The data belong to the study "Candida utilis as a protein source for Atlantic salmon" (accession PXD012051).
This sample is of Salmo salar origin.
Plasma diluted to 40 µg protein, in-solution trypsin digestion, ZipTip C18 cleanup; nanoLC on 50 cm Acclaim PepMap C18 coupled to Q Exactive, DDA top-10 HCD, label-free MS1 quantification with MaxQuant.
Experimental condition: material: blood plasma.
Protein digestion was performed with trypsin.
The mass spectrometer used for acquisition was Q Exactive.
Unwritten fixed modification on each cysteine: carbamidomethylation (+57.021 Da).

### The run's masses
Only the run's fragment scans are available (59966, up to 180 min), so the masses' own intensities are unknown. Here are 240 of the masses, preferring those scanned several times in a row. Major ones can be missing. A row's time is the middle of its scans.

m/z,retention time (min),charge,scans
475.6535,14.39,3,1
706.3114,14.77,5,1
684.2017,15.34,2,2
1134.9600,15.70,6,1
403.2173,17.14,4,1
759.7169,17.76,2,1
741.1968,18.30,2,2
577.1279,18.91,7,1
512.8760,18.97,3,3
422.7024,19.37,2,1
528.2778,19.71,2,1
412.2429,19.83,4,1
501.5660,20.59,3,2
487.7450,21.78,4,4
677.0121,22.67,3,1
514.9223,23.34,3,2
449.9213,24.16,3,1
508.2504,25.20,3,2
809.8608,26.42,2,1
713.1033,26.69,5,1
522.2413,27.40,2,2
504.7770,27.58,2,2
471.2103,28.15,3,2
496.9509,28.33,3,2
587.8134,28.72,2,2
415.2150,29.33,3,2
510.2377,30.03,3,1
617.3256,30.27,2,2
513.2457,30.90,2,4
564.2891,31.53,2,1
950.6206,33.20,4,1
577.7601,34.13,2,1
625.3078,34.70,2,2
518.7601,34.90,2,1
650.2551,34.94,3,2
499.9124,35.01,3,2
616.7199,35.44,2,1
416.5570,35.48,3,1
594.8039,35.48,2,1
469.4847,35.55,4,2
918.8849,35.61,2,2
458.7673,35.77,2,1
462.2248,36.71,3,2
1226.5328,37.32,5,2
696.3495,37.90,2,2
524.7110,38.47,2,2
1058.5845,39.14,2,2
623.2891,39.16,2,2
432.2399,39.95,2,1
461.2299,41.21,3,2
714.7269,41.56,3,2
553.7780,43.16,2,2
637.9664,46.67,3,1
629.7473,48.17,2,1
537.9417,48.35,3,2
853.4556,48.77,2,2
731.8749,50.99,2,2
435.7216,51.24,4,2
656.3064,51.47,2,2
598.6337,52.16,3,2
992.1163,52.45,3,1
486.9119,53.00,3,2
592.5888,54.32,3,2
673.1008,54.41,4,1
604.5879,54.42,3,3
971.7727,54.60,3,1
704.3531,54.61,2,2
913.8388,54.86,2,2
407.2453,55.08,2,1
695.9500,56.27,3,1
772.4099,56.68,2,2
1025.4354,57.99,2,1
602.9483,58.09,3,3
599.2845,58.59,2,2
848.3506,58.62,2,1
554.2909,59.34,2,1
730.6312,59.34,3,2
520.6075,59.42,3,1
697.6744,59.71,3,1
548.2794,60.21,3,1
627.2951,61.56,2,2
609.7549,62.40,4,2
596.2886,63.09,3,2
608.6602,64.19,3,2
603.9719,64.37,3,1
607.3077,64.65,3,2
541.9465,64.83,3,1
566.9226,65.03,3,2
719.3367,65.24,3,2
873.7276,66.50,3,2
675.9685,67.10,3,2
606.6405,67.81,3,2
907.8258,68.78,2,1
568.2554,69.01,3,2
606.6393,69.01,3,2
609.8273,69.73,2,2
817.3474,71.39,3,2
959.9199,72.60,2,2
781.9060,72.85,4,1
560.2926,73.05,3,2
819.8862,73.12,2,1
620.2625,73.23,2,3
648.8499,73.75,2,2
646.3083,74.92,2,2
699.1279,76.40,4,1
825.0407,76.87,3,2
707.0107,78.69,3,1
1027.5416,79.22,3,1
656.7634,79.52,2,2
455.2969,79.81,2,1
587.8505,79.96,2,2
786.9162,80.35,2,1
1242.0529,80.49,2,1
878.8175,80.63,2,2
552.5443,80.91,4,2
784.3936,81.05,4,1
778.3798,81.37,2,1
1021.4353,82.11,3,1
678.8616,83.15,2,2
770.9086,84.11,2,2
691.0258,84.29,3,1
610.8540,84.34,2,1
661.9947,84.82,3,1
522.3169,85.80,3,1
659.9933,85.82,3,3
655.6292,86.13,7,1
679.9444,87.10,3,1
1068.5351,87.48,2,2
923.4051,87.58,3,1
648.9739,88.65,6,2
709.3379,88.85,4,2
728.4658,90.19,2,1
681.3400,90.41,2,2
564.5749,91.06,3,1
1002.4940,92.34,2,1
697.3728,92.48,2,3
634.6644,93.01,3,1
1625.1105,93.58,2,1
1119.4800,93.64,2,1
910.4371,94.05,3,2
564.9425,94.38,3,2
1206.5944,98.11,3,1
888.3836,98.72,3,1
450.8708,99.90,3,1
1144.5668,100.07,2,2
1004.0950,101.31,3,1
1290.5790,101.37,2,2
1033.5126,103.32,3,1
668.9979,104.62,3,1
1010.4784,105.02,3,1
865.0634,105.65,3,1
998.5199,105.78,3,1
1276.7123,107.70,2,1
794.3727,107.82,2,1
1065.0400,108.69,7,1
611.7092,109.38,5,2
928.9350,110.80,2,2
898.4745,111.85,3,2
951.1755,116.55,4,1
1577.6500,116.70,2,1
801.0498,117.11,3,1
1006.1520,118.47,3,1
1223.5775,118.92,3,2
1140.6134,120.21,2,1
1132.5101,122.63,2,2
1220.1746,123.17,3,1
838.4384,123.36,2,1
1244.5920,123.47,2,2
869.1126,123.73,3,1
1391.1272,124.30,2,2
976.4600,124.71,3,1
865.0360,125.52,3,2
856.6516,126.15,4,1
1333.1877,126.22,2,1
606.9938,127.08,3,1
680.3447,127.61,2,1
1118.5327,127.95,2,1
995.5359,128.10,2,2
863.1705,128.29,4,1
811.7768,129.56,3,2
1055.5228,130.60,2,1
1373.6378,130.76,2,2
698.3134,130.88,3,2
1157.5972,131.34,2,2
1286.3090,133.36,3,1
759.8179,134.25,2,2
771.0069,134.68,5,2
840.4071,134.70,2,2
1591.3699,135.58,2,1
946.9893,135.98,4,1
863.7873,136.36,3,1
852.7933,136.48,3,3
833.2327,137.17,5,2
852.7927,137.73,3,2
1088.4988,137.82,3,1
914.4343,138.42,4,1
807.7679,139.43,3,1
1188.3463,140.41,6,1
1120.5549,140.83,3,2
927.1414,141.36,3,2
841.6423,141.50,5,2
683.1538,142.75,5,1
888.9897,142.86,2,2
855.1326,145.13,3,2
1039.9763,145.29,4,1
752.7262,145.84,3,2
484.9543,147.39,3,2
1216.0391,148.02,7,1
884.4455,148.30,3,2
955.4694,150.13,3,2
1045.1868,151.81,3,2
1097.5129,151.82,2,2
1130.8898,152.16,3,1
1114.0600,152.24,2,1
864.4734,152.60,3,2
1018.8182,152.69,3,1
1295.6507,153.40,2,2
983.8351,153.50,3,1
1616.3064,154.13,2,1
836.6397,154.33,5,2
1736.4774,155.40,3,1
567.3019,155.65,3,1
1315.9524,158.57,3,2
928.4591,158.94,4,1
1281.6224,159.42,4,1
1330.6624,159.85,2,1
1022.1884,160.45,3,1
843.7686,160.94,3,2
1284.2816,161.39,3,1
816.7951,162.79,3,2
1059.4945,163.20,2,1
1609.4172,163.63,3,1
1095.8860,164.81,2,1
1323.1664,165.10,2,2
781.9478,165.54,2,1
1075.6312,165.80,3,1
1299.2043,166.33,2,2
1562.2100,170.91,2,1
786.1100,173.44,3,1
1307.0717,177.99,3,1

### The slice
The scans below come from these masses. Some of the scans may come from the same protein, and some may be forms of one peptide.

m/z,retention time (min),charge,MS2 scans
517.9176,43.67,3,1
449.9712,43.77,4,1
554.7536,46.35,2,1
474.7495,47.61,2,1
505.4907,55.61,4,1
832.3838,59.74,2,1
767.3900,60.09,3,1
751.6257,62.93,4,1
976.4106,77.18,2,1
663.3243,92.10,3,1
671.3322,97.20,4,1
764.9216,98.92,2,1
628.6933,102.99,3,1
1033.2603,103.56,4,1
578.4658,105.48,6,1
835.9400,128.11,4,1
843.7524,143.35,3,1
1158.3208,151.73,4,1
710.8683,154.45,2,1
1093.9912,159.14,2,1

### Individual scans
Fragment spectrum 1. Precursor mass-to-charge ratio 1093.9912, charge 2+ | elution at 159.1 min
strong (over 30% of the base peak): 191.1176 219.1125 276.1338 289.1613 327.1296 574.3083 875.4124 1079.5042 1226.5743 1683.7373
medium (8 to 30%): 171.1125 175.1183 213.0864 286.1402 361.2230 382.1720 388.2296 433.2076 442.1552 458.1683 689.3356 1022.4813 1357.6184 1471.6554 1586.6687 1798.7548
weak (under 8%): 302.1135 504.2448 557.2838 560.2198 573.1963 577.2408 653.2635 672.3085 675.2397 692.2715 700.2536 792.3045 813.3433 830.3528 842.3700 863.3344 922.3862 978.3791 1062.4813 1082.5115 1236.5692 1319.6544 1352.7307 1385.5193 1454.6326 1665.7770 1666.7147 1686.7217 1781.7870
Annotation: int GI at 171.1125; y_1 at 175.1183; a_2 at 191.1176; int DP at 213.0864; b_2 at 219.1125; b_3 at 276.1338; int GID at 286.1402; y_3 at 289.1613; int WD at 302.1135; int PDN at 327.1296; y_4 at 388.2296; int FGID at 433.2076; int DPDN at 442.1552; int PDNM at 458.1683; b_5 at 504.2448; y_5-NH3 at 557.2838; y_5 at 574.3083; y_6-NH3 at 672.3085; y_6 at 689.3356; b_8-NH3 at 813.3433; y_14++ at 842.3700; y_7 at 875.4124; y_8 at 1022.4813; y_9-NH3 at 1062.4813; y_9 at 1079.5042; y_10 at 1226.5743; y_11 at 1357.6184; y_12-NH3 at 1454.6326; y_12 at 1471.6554; y_13 at 1586.6687; y_14-NH3 at 1666.7147; y_14 at 1683.7373; y_15 at 1798.7548
Peptide: AFGIDPDNMFGFWDWVGGR, confident, 99%
Source protein: Glucose-6-phosphate isomerase (LOC106587569, A0A1S3PV75)

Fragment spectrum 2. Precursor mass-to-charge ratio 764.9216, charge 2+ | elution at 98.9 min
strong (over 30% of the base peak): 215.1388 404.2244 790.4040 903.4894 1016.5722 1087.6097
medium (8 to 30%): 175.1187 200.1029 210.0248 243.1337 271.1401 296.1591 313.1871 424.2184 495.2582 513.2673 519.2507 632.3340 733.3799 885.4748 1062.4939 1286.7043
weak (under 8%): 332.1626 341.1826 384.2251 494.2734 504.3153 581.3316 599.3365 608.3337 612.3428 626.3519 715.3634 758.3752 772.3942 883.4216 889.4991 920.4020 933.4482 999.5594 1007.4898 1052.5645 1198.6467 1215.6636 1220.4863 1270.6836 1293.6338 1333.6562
Annotation: y_1 at 175.1187; int AQ at 200.1029; a_2 at 215.1388; b_2 at 243.1337; int AQA at 271.1401; b_3-H2O at 296.1591; int IAQ at 313.1871; int IAQA at 384.2251; y_3 at 404.2244; b_4-H2O at 424.2184; b_5-H2O at 495.2582; b_5 at 513.2673; y_4 at 519.2507; y_11-H2O++ at 599.3365; y_11++ at 608.3337; b_6 at 626.3519; y_5 at 632.3340; y_6 at 733.3799; y_7-H2O at 772.3942; y_7 at 790.4040; y_8-H2O at 885.4748; y_8 at 903.4894; y_9 at 1016.5722; y_10 at 1087.6097; y_11-NH3 at 1198.6467; y_11 at 1215.6636; y_12 at 1286.7043
Peptide: EIAQALLGTLDTQR, confident, 99%
Source protein: N-acetylmuramoyl-L-alanine amidase (LOC106564993, A0A1S3L7S4)

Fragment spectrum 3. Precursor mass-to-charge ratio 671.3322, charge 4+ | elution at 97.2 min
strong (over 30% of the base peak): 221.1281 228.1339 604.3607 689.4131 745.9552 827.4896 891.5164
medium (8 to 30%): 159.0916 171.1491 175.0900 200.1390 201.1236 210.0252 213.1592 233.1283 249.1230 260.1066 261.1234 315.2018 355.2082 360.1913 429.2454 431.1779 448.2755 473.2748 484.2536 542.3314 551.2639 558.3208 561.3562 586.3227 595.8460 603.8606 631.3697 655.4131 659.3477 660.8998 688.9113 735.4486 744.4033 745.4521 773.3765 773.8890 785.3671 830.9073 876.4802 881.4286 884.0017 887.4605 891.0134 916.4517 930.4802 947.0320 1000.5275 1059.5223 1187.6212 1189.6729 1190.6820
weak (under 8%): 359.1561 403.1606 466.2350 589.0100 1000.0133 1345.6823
Annotation: immonium W at 159.0916; y_2-H2O at 200.1390; y_2-NH3 at 201.1236; a_2 at 221.1281; b_2 at 249.1230; y_3 at 355.2082; y_4-H2O at 466.2350; y_4 at 484.2536; y_6 at 744.4033; y_7 at 930.4802; y_8 at 1059.5223; y_9 at 1187.6212; y_11 at 1345.6823
Peptide: TFTTQETITNAESAKEWFIEHAK, fairly confident, 90%
Source protein: Glucose-6-phosphate isomerase (LOC106587569, A0A1S3PV75)

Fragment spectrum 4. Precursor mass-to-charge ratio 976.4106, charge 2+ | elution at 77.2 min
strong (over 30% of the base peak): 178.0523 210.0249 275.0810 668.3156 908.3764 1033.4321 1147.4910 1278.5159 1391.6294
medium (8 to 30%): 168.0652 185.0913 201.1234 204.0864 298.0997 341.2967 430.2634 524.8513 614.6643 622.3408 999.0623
Annotation: b_2 at 275.0810; y_5 at 668.3156; y_8 at 1033.4321; y_9 at 1147.4910; y_10 at 1278.5159; y_11 at 1391.6294
Peptide: NCGQTLMNSYDGCLYR, fairly confident, 90%
Source protein: Coagulation factor VII (LOC106574661, A0A1S3MTM9)

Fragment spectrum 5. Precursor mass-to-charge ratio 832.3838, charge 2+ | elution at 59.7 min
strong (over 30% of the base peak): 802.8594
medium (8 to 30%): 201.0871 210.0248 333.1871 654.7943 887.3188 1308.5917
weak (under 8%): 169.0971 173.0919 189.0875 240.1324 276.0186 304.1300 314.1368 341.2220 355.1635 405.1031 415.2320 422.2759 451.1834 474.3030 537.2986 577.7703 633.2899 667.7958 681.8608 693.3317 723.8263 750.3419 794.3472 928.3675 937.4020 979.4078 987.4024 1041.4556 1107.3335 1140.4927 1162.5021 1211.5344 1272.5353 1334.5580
Annotation: no assignments
Peptide: no reliable match

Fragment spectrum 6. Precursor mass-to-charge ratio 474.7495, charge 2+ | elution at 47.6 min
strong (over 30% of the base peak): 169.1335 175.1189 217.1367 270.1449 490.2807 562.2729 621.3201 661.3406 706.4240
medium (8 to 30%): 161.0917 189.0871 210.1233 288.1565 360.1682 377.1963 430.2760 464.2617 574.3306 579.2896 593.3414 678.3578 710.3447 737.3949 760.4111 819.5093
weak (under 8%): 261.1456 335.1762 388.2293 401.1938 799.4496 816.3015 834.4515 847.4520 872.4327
Annotation: a_2 at 161.0917; y_1 at 175.1189; b_2 at 189.0871; b_3-H2O at 270.1449; b_3 at 288.1565; y_3-NH3 at 401.1938; y_5 at 562.2729; y_6 at 661.3406; y_7 at 760.4111
Peptide: TSVVSGWGR, confident, 99%
Source protein: Coagulation factor VII (LOC106574661, A0A1S3MTM9)

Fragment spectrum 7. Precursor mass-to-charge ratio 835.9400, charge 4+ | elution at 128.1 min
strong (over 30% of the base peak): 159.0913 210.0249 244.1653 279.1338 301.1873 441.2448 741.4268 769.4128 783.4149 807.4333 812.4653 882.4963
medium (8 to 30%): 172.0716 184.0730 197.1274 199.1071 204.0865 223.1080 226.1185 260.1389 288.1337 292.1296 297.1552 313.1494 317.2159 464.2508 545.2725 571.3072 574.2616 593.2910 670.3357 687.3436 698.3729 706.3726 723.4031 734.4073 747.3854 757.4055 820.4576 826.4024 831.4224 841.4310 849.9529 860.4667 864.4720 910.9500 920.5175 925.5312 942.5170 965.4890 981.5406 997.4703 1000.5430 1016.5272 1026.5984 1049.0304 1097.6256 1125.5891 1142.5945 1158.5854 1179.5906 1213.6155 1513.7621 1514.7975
Annotation: b_2 at 197.1274; y_3 at 301.1873; int PSKQ at 441.2448; b_7 at 698.3729; y_7-H2O at 723.4031; y_7 at 741.4268; y_15++ at 757.4055; b_8 at 769.4128; y_8 at 812.4653; b_9-H2O at 864.4720; b_9 at 882.4963; y_9 at 925.5312; y_19++ at 942.5170; y_10 at 1026.5984; y_11 at 1097.6256; y_24++ at 1179.5906
Peptide: VPTLATDALVNGGMDGSILGMDLATLAPSKQPGK via the M+2 peak, fairly confident, 85%
Source protein: N-acetylmuramoyl-L-alanine amidase (LOC106564993, A0A1S3L7S4)

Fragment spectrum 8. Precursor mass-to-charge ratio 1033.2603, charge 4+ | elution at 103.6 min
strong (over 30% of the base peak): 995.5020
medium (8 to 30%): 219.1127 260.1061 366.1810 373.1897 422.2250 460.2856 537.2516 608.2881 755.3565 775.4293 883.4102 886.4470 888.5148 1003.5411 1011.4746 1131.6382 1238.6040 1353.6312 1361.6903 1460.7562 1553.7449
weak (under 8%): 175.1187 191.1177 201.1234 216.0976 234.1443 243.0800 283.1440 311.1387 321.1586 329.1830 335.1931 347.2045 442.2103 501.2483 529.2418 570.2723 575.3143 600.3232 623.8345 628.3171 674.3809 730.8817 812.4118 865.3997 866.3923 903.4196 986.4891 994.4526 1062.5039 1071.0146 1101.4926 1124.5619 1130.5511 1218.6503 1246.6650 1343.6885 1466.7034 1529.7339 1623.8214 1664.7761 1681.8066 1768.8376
Annotation: y_1 at 175.1187; b_14++ at 755.3565; b_7 at 775.4293; y_7 at 865.3997; y_18-H2O++ at 986.4891; y_18++ at 995.5020; b_19-NH3++ at 1062.5039; b_19++ at 1071.0146; b_12 at 1353.6312
Peptide: HRPAVVDGTPCYVGRSDICIAGICRAVINGEILGM[+31.9898]DR, doubtful, 35%
Source protein: Papilin-like (LOC106571140, A0A1S3M8B9), if the peptide is right

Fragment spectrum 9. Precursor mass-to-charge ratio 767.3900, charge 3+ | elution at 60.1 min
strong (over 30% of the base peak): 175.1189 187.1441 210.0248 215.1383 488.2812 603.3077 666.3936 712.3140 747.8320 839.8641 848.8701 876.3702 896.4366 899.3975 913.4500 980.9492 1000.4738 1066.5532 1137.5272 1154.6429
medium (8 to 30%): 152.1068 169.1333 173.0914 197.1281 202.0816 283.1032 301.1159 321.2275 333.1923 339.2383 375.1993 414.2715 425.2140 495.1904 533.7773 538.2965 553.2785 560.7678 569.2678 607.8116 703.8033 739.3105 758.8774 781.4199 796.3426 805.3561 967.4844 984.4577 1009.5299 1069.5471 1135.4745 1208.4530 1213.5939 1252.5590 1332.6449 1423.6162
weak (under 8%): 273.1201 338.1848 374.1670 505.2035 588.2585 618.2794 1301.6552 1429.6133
Annotation: no assignments
Peptide: no reliable match

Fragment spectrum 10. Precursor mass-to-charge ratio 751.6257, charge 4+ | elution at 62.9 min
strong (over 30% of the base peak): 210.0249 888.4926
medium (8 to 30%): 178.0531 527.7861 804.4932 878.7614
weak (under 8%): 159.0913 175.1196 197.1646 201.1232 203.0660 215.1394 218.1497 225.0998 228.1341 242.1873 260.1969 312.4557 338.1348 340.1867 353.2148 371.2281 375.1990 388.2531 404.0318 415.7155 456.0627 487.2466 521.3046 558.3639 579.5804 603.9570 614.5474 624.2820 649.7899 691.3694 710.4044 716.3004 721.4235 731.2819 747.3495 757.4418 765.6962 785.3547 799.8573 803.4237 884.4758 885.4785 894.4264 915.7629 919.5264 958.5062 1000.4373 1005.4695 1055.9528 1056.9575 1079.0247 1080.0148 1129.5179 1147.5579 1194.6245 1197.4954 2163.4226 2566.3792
Annotation: b_2 at 242.1873; y_2 at 260.1969; b_3-H2O at 353.2148; b_3 at 371.2281; y_4 at 521.3046; b_16+++ at 603.9570; b_6 at 710.4044; y_7 at 804.4932; y_8 at 919.5264; y_20++ at 1079.0247; y_21++ at 1147.5579; y_11 at 1194.6245
Peptide: KIEPELHGSNEVHSHDSSTN[+0.9840]GLINFIK, fairly confident, 90%
Source protein: Glucose-6-phosphate isomerase (LOC106587569, A0A1S3PV75)

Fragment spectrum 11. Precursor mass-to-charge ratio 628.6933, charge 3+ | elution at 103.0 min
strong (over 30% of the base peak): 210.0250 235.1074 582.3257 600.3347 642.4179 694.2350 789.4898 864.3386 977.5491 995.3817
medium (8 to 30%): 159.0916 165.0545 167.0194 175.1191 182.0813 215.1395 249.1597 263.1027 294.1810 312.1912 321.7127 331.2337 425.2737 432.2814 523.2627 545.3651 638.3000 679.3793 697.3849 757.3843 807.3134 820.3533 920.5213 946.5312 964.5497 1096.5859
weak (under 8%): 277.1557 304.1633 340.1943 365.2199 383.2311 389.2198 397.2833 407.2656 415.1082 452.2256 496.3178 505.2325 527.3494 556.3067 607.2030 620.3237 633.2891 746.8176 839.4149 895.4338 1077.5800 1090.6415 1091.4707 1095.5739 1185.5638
Annotation: int PLT-H2O at 294.1810; int PLT at 312.1912; y_6++ at 321.7127; y_3 at 331.2337; b_7-H2O++ at 340.1943; int PPLG at 365.2199; int PLTL at 425.2737; y_4 at 432.2814; y_5-H2O at 527.3494; y_5 at 545.3651; b_6-H2O at 582.3257; b_6 at 600.3347; y_6 at 642.4179; b_7-H2O at 679.3793; b_7 at 697.3849; y_7 at 789.4898; y_8 at 920.5213; b_10-H2O at 946.5312; b_10 at 964.5497; y_9 at 977.5491; b_11-H2O at 1077.5800; y_10 at 1090.6415
Peptide: AKLEGTPPLGMFPLTLAK, confident, 99%
Source protein: N-acetylmuramoyl-L-alanine amidase (LOC106564993, A0A1S3L7S4)

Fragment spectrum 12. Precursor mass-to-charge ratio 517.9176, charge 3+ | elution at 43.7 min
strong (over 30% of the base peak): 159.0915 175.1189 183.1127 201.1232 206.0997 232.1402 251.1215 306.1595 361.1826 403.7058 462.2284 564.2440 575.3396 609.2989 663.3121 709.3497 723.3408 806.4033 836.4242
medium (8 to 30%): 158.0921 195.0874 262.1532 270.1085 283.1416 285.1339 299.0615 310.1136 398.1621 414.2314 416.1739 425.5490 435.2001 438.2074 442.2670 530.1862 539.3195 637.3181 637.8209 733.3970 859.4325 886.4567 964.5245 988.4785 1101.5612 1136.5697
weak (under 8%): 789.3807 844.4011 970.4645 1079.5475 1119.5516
Annotation: y_1-NH3 at 158.0921; y_1 at 175.1189; int HG at 195.0874; y_2 at 232.1402; a_2 at 251.1215; int FH at 285.1339; int HGD at 310.1136; y_3 at 361.1826; b_3-H2O at 398.1621; int GDKI at 414.2314; b_3 at 416.1739; int HGDK at 438.2074; y_4 at 462.2284; y_5 at 609.2989; y_11++ at 637.3181; y_11++ M+1 at 637.8209; y_6 at 723.3408; y_7 at 836.4242; y_8 at 964.5245; y_9 at 1079.5475; y_10-NH3 at 1119.5516; y_10 at 1136.5697
Peptide: MFHGDKINFTEGR, confident, 99%
Source protein: Glucose-6-phosphate isomerase (LOC106587569, A0A1S3PV75)

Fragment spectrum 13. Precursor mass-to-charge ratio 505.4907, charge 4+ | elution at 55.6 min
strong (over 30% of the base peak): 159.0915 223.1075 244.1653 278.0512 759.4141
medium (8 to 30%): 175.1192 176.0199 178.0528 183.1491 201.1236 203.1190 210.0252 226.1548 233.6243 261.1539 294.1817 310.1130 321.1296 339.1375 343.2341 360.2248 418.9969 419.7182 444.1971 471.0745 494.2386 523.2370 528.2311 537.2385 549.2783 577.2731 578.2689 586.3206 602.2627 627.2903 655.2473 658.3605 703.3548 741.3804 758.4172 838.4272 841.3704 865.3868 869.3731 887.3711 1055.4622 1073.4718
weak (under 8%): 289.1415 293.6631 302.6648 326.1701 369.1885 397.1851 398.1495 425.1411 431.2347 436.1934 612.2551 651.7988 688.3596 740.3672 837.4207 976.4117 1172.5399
Annotation: y_2 at 261.1539; y_5++ at 293.6631; b_3-H2O at 321.1296; b_3 at 339.1375; y_3 at 360.2248; b_4 at 436.1934; b_5 at 549.2783; y_5 at 586.3206; b_11++ at 602.2627; b_12++ at 651.7988
Peptide: SNHPIMVDGHDVMPEVNK, fairly confident, 90%
Source protein: Glucose-6-phosphate isomerase (LOC106587569, A0A1S3PV75)

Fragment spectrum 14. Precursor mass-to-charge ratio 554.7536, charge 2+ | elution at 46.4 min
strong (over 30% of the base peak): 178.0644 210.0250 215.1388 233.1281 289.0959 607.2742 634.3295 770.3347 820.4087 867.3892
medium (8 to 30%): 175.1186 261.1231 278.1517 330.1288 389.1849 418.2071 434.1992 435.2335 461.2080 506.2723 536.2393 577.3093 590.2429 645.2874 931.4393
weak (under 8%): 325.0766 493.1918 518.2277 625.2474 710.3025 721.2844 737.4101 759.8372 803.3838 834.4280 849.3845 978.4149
Annotation: y_1 at 175.1186; int PY-CO at 233.1281; int PY at 261.1231; b_2 at 289.0959; y_3-NH3 at 418.2071; y_3 at 435.2335; y_4 at 506.2723; y_5 at 577.3093; y_6 at 634.3295; y_7-NH3 at 803.3838; y_7 at 820.4087; y_8-NH3 at 931.4393
Peptide: CQWGAAPYR, confident, 99%
Source protein: N-acetylmuramoyl-L-alanine amidase (LOC106564993, A0A1S3L7S4)

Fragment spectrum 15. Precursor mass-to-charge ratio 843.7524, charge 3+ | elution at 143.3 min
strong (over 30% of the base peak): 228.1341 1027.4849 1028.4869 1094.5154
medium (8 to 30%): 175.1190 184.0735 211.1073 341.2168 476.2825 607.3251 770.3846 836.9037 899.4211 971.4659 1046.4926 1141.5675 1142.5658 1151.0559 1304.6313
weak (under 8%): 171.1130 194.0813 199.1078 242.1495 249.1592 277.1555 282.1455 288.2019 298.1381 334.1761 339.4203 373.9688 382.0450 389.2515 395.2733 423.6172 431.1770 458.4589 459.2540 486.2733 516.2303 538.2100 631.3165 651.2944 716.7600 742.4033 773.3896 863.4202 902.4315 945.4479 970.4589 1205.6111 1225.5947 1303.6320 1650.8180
Annotation: y_1 at 175.1190; b_2-NH3 at 211.1073; b_2 at 228.1341; int LQ at 242.1495; int IY-CO at 249.1592; int IY at 277.1555; b_3 at 341.2168; y_18++ at 1094.5154; y_19++ at 1151.0559
Peptide: NLLQM[+15.9949]TDIYYSPALRNSDLER via the M+1 peak, tentative, 60%
Source protein: Protein HEG isoform X1 (LOC106582283, A0A1S3NZ72), if the peptide is right

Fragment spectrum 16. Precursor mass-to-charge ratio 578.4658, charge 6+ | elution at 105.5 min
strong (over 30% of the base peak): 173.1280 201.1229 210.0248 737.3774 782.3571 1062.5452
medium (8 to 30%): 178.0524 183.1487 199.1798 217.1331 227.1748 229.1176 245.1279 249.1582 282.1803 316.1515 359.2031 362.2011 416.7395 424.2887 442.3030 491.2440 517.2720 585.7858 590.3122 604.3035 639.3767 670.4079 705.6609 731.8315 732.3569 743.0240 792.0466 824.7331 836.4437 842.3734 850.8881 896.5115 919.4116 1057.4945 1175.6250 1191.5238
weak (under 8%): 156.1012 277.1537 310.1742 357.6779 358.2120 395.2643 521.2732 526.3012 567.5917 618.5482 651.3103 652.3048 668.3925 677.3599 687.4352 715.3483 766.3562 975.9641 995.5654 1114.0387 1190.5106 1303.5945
Annotation: y_13+++ at 567.5917; y_9++ at 585.7858; y_11++ at 731.8315; y_17+++ at 743.0240; y_12++ at 782.3571; y_18+++ at 792.0466; y_13-NH3++ at 842.3734; y_13++ at 850.8881; y_14++ at 919.4116; y_15++ at 975.9641; y_16++ at 1057.4945; y_17++ at 1114.0387
Peptide: GSPFPLALPLPFLYIHHTYEPNRPCHSFR via the M+2 peak, fairly confident, 90%
Source protein: N-acetylmuramoyl-L-alanine amidase (LOC106564993, A0A1S3L7S4)

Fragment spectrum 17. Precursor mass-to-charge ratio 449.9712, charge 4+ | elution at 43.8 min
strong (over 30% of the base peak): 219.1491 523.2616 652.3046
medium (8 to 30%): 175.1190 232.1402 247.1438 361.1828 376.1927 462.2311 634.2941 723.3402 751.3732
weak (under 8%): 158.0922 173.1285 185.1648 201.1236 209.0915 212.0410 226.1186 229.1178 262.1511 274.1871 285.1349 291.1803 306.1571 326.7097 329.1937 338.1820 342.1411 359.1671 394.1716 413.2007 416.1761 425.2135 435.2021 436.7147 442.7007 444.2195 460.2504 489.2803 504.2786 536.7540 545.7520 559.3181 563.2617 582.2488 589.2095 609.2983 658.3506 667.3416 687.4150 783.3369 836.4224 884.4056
Annotation: y_1-NH3 at 158.0922; y_1 at 175.1190; b_2-H2O at 226.1186; y_2 at 232.1402; y_3 at 361.1828; b_7++ at 416.1761; y_11+++ at 425.2135; y_4-H2O at 444.2195; y_4 at 462.2311; y_5 at 609.2983; y_6 at 723.3402; y_7 at 836.4224
Peptide: DKMFHGDKINFTEGR via the M+2 peak, confident, 99%
Source protein: Glucose-6-phosphate isomerase (LOC106587569, A0A1S3PV75)

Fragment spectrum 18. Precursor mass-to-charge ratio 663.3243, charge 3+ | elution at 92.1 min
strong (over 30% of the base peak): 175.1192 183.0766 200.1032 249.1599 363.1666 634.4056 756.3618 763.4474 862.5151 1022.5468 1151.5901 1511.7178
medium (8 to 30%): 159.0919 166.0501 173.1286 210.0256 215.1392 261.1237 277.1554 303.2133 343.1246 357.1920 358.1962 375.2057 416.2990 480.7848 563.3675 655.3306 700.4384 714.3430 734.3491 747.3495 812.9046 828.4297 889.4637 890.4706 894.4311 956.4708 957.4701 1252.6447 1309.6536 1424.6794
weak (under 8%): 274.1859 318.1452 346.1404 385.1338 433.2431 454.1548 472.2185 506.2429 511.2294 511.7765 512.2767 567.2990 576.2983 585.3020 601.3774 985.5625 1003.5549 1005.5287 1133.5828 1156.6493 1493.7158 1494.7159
Annotation: no assignments
Peptide: unidentified

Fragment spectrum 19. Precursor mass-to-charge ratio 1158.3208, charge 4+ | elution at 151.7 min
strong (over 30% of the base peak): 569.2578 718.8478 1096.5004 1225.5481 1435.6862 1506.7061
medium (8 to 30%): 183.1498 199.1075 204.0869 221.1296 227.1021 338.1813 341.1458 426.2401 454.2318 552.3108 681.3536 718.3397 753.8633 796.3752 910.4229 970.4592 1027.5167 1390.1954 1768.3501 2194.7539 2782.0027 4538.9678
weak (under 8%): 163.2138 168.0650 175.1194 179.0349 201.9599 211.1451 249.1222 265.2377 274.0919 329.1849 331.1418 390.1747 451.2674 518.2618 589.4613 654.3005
Annotation: y_1 at 175.1194; int PI-CO at 183.1498; int TP at 199.1075; int PI at 211.1451; a_2 at 221.1296; int PE at 227.1021; b_2 at 249.1222; y_2 at 338.1813; int PEN at 341.1458; y_6-NH3++ at 390.1747; y_3 at 451.2674; y_4 at 552.3108; int PENID at 569.2578; y_5 at 681.3536; y_11++ at 718.3397; y_11++ M+1 at 718.8478; y_12++ at 753.8633; y_6 at 796.3752; y_7 at 910.4229; y_8 at 1096.5004; y_9 at 1225.5481; y_11 at 1435.6862; y_12 at 1506.7061
Peptide: FTPENIDPFLCTHVIYSLATINSFNQVAPIEWNDETLYR via the M+2 peak, leaning, 75%
Source protein: chitinase (LOC106565309, A0A1S3LA77), if the peptide is right

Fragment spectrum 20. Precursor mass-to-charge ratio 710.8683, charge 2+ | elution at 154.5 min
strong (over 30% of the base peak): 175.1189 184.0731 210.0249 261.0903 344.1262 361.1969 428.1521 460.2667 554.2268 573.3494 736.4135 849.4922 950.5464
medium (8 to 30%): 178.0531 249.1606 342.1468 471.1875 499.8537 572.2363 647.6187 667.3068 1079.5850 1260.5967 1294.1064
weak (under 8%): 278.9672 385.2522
Annotation: y_1 at 175.1189; int ME at 261.0903; b_3 at 342.1468; y_2 at 361.1969; y_3 at 460.2667; b_4 at 471.1875; b_5-H2O at 554.2268; b_5 at 572.2363; y_4 at 573.3494; b_6-H2O at 667.3068; y_5 at 736.4135; y_6 at 849.4922; y_7 at 950.5464; y_8 at 1079.5850
Peptide: [-17.0265]-QVMETLYLVWR, confident, 99%
Source protein: N-acetylmuramoyl-L-alanine amidase (LOC106564993, A0A1S3L7S4)

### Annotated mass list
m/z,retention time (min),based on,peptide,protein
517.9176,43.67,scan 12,MFHGDKINFTEGR,Glucose-6-phosphate isomerase (A0A1S3PV75)
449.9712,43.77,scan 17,DKMFHGDKINFTEGR via the M+2 peak,Glucose-6-phosphate isomerase (A0A1S3PV75)
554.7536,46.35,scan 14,CQWGAAPYR,N-acetylmuramoyl-L-alanine amidase (A0A1S3L7S4)
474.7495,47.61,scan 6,TSVVSGWGR,Coagulation factor VII (A0A1S3MTM9)
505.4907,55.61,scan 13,SNHPIMVDGHDVMPEVNK,Glucose-6-phosphate isomerase (A0A1S3PV75)
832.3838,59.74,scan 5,unknown,-
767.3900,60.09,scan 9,unknown,-
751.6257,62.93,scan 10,KIEPELHGSNEVHSHDSSTN[+0.9840]GLINFIK,Glucose-6-phosphate isomerase (A0A1S3PV75)
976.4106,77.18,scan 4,NCGQTLMNSYDGCLYR,Coagulation factor VII (A0A1S3MTM9)
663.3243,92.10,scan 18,unknown,-
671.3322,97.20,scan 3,TFTTQETITNAESAKEWFIEHAK,Glucose-6-phosphate isomerase (A0A1S3PV75)
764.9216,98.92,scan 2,EIAQALLGTLDTQR,N-acetylmuramoyl-L-alanine amidase (A0A1S3L7S4)
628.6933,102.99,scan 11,AKLEGTPPLGMFPLTLAK,N-acetylmuramoyl-L-alanine amidase (A0A1S3L7S4)
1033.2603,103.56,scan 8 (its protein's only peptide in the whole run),HRPAVVDGTPCYVGRSDICIAGICRAVINGEILGM[+31.9898]DR (only a guess),"Papilin-like (A0A1S3M8B9), if the peptide is right (rests on one peptide)"
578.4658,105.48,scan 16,GSPFPLALPLPFLYIHHTYEPNRPCHSFR via the M+2 peak,N-acetylmuramoyl-L-alanine amidase (A0A1S3L7S4)
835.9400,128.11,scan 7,VPTLATDALVNGGMDGSILGMDLATLAPSKQPGK via the M+2 peak,N-acetylmuramoyl-L-alanine amidase (A0A1S3L7S4)
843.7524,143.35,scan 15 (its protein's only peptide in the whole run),NLLQM[+15.9949]TDIYYSPALRNSDLER via the M+1 peak (uncertain),"Protein HEG isoform X1 (A0A1S3NZ72), if the peptide is right (rests on one peptide)"
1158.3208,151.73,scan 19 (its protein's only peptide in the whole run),FTPENIDPFLCTHVIYSLATINSFNQVAPIEWNDETLYR via the M+2 peak (uncertain),"chitinase (A0A1S3LA77), if the peptide is right (rests on one peptide)"
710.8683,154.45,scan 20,[-17.0265]-QVMETLYLVWR,N-acetylmuramoyl-L-alanine amidase (A0A1S3L7S4)
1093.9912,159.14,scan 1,AFGIDPDNMFGFWDWVGGR,Glucose-6-phosphate isomerase (A0A1S3PV75)

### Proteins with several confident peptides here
- Scans 1, 3, 10, 12, 13 and 17: 6 peptides of Glucose-6-phosphate isomerase (LOC106587569, A0A1S3PV75). These scans cover residues 81-95, 106-123, 211-233, 254-272 and 523-549 of its 553 residues.
- Scans 2, 7, 11, 14, 16 and 20: 6 peptides of N-acetylmuramoyl-L-alanine amidase (LOC106564993, A0A1S3L7S4). These scans cover residues 132-149, 187-220, 251-275 and 313-350 of its 482 residues.
- Scans 4 and 6: 2 peptides of Coagulation factor VII (LOC106574661, A0A1S3MTM9). These scans cover residues 133-148 and 327-335 of its 437 residues.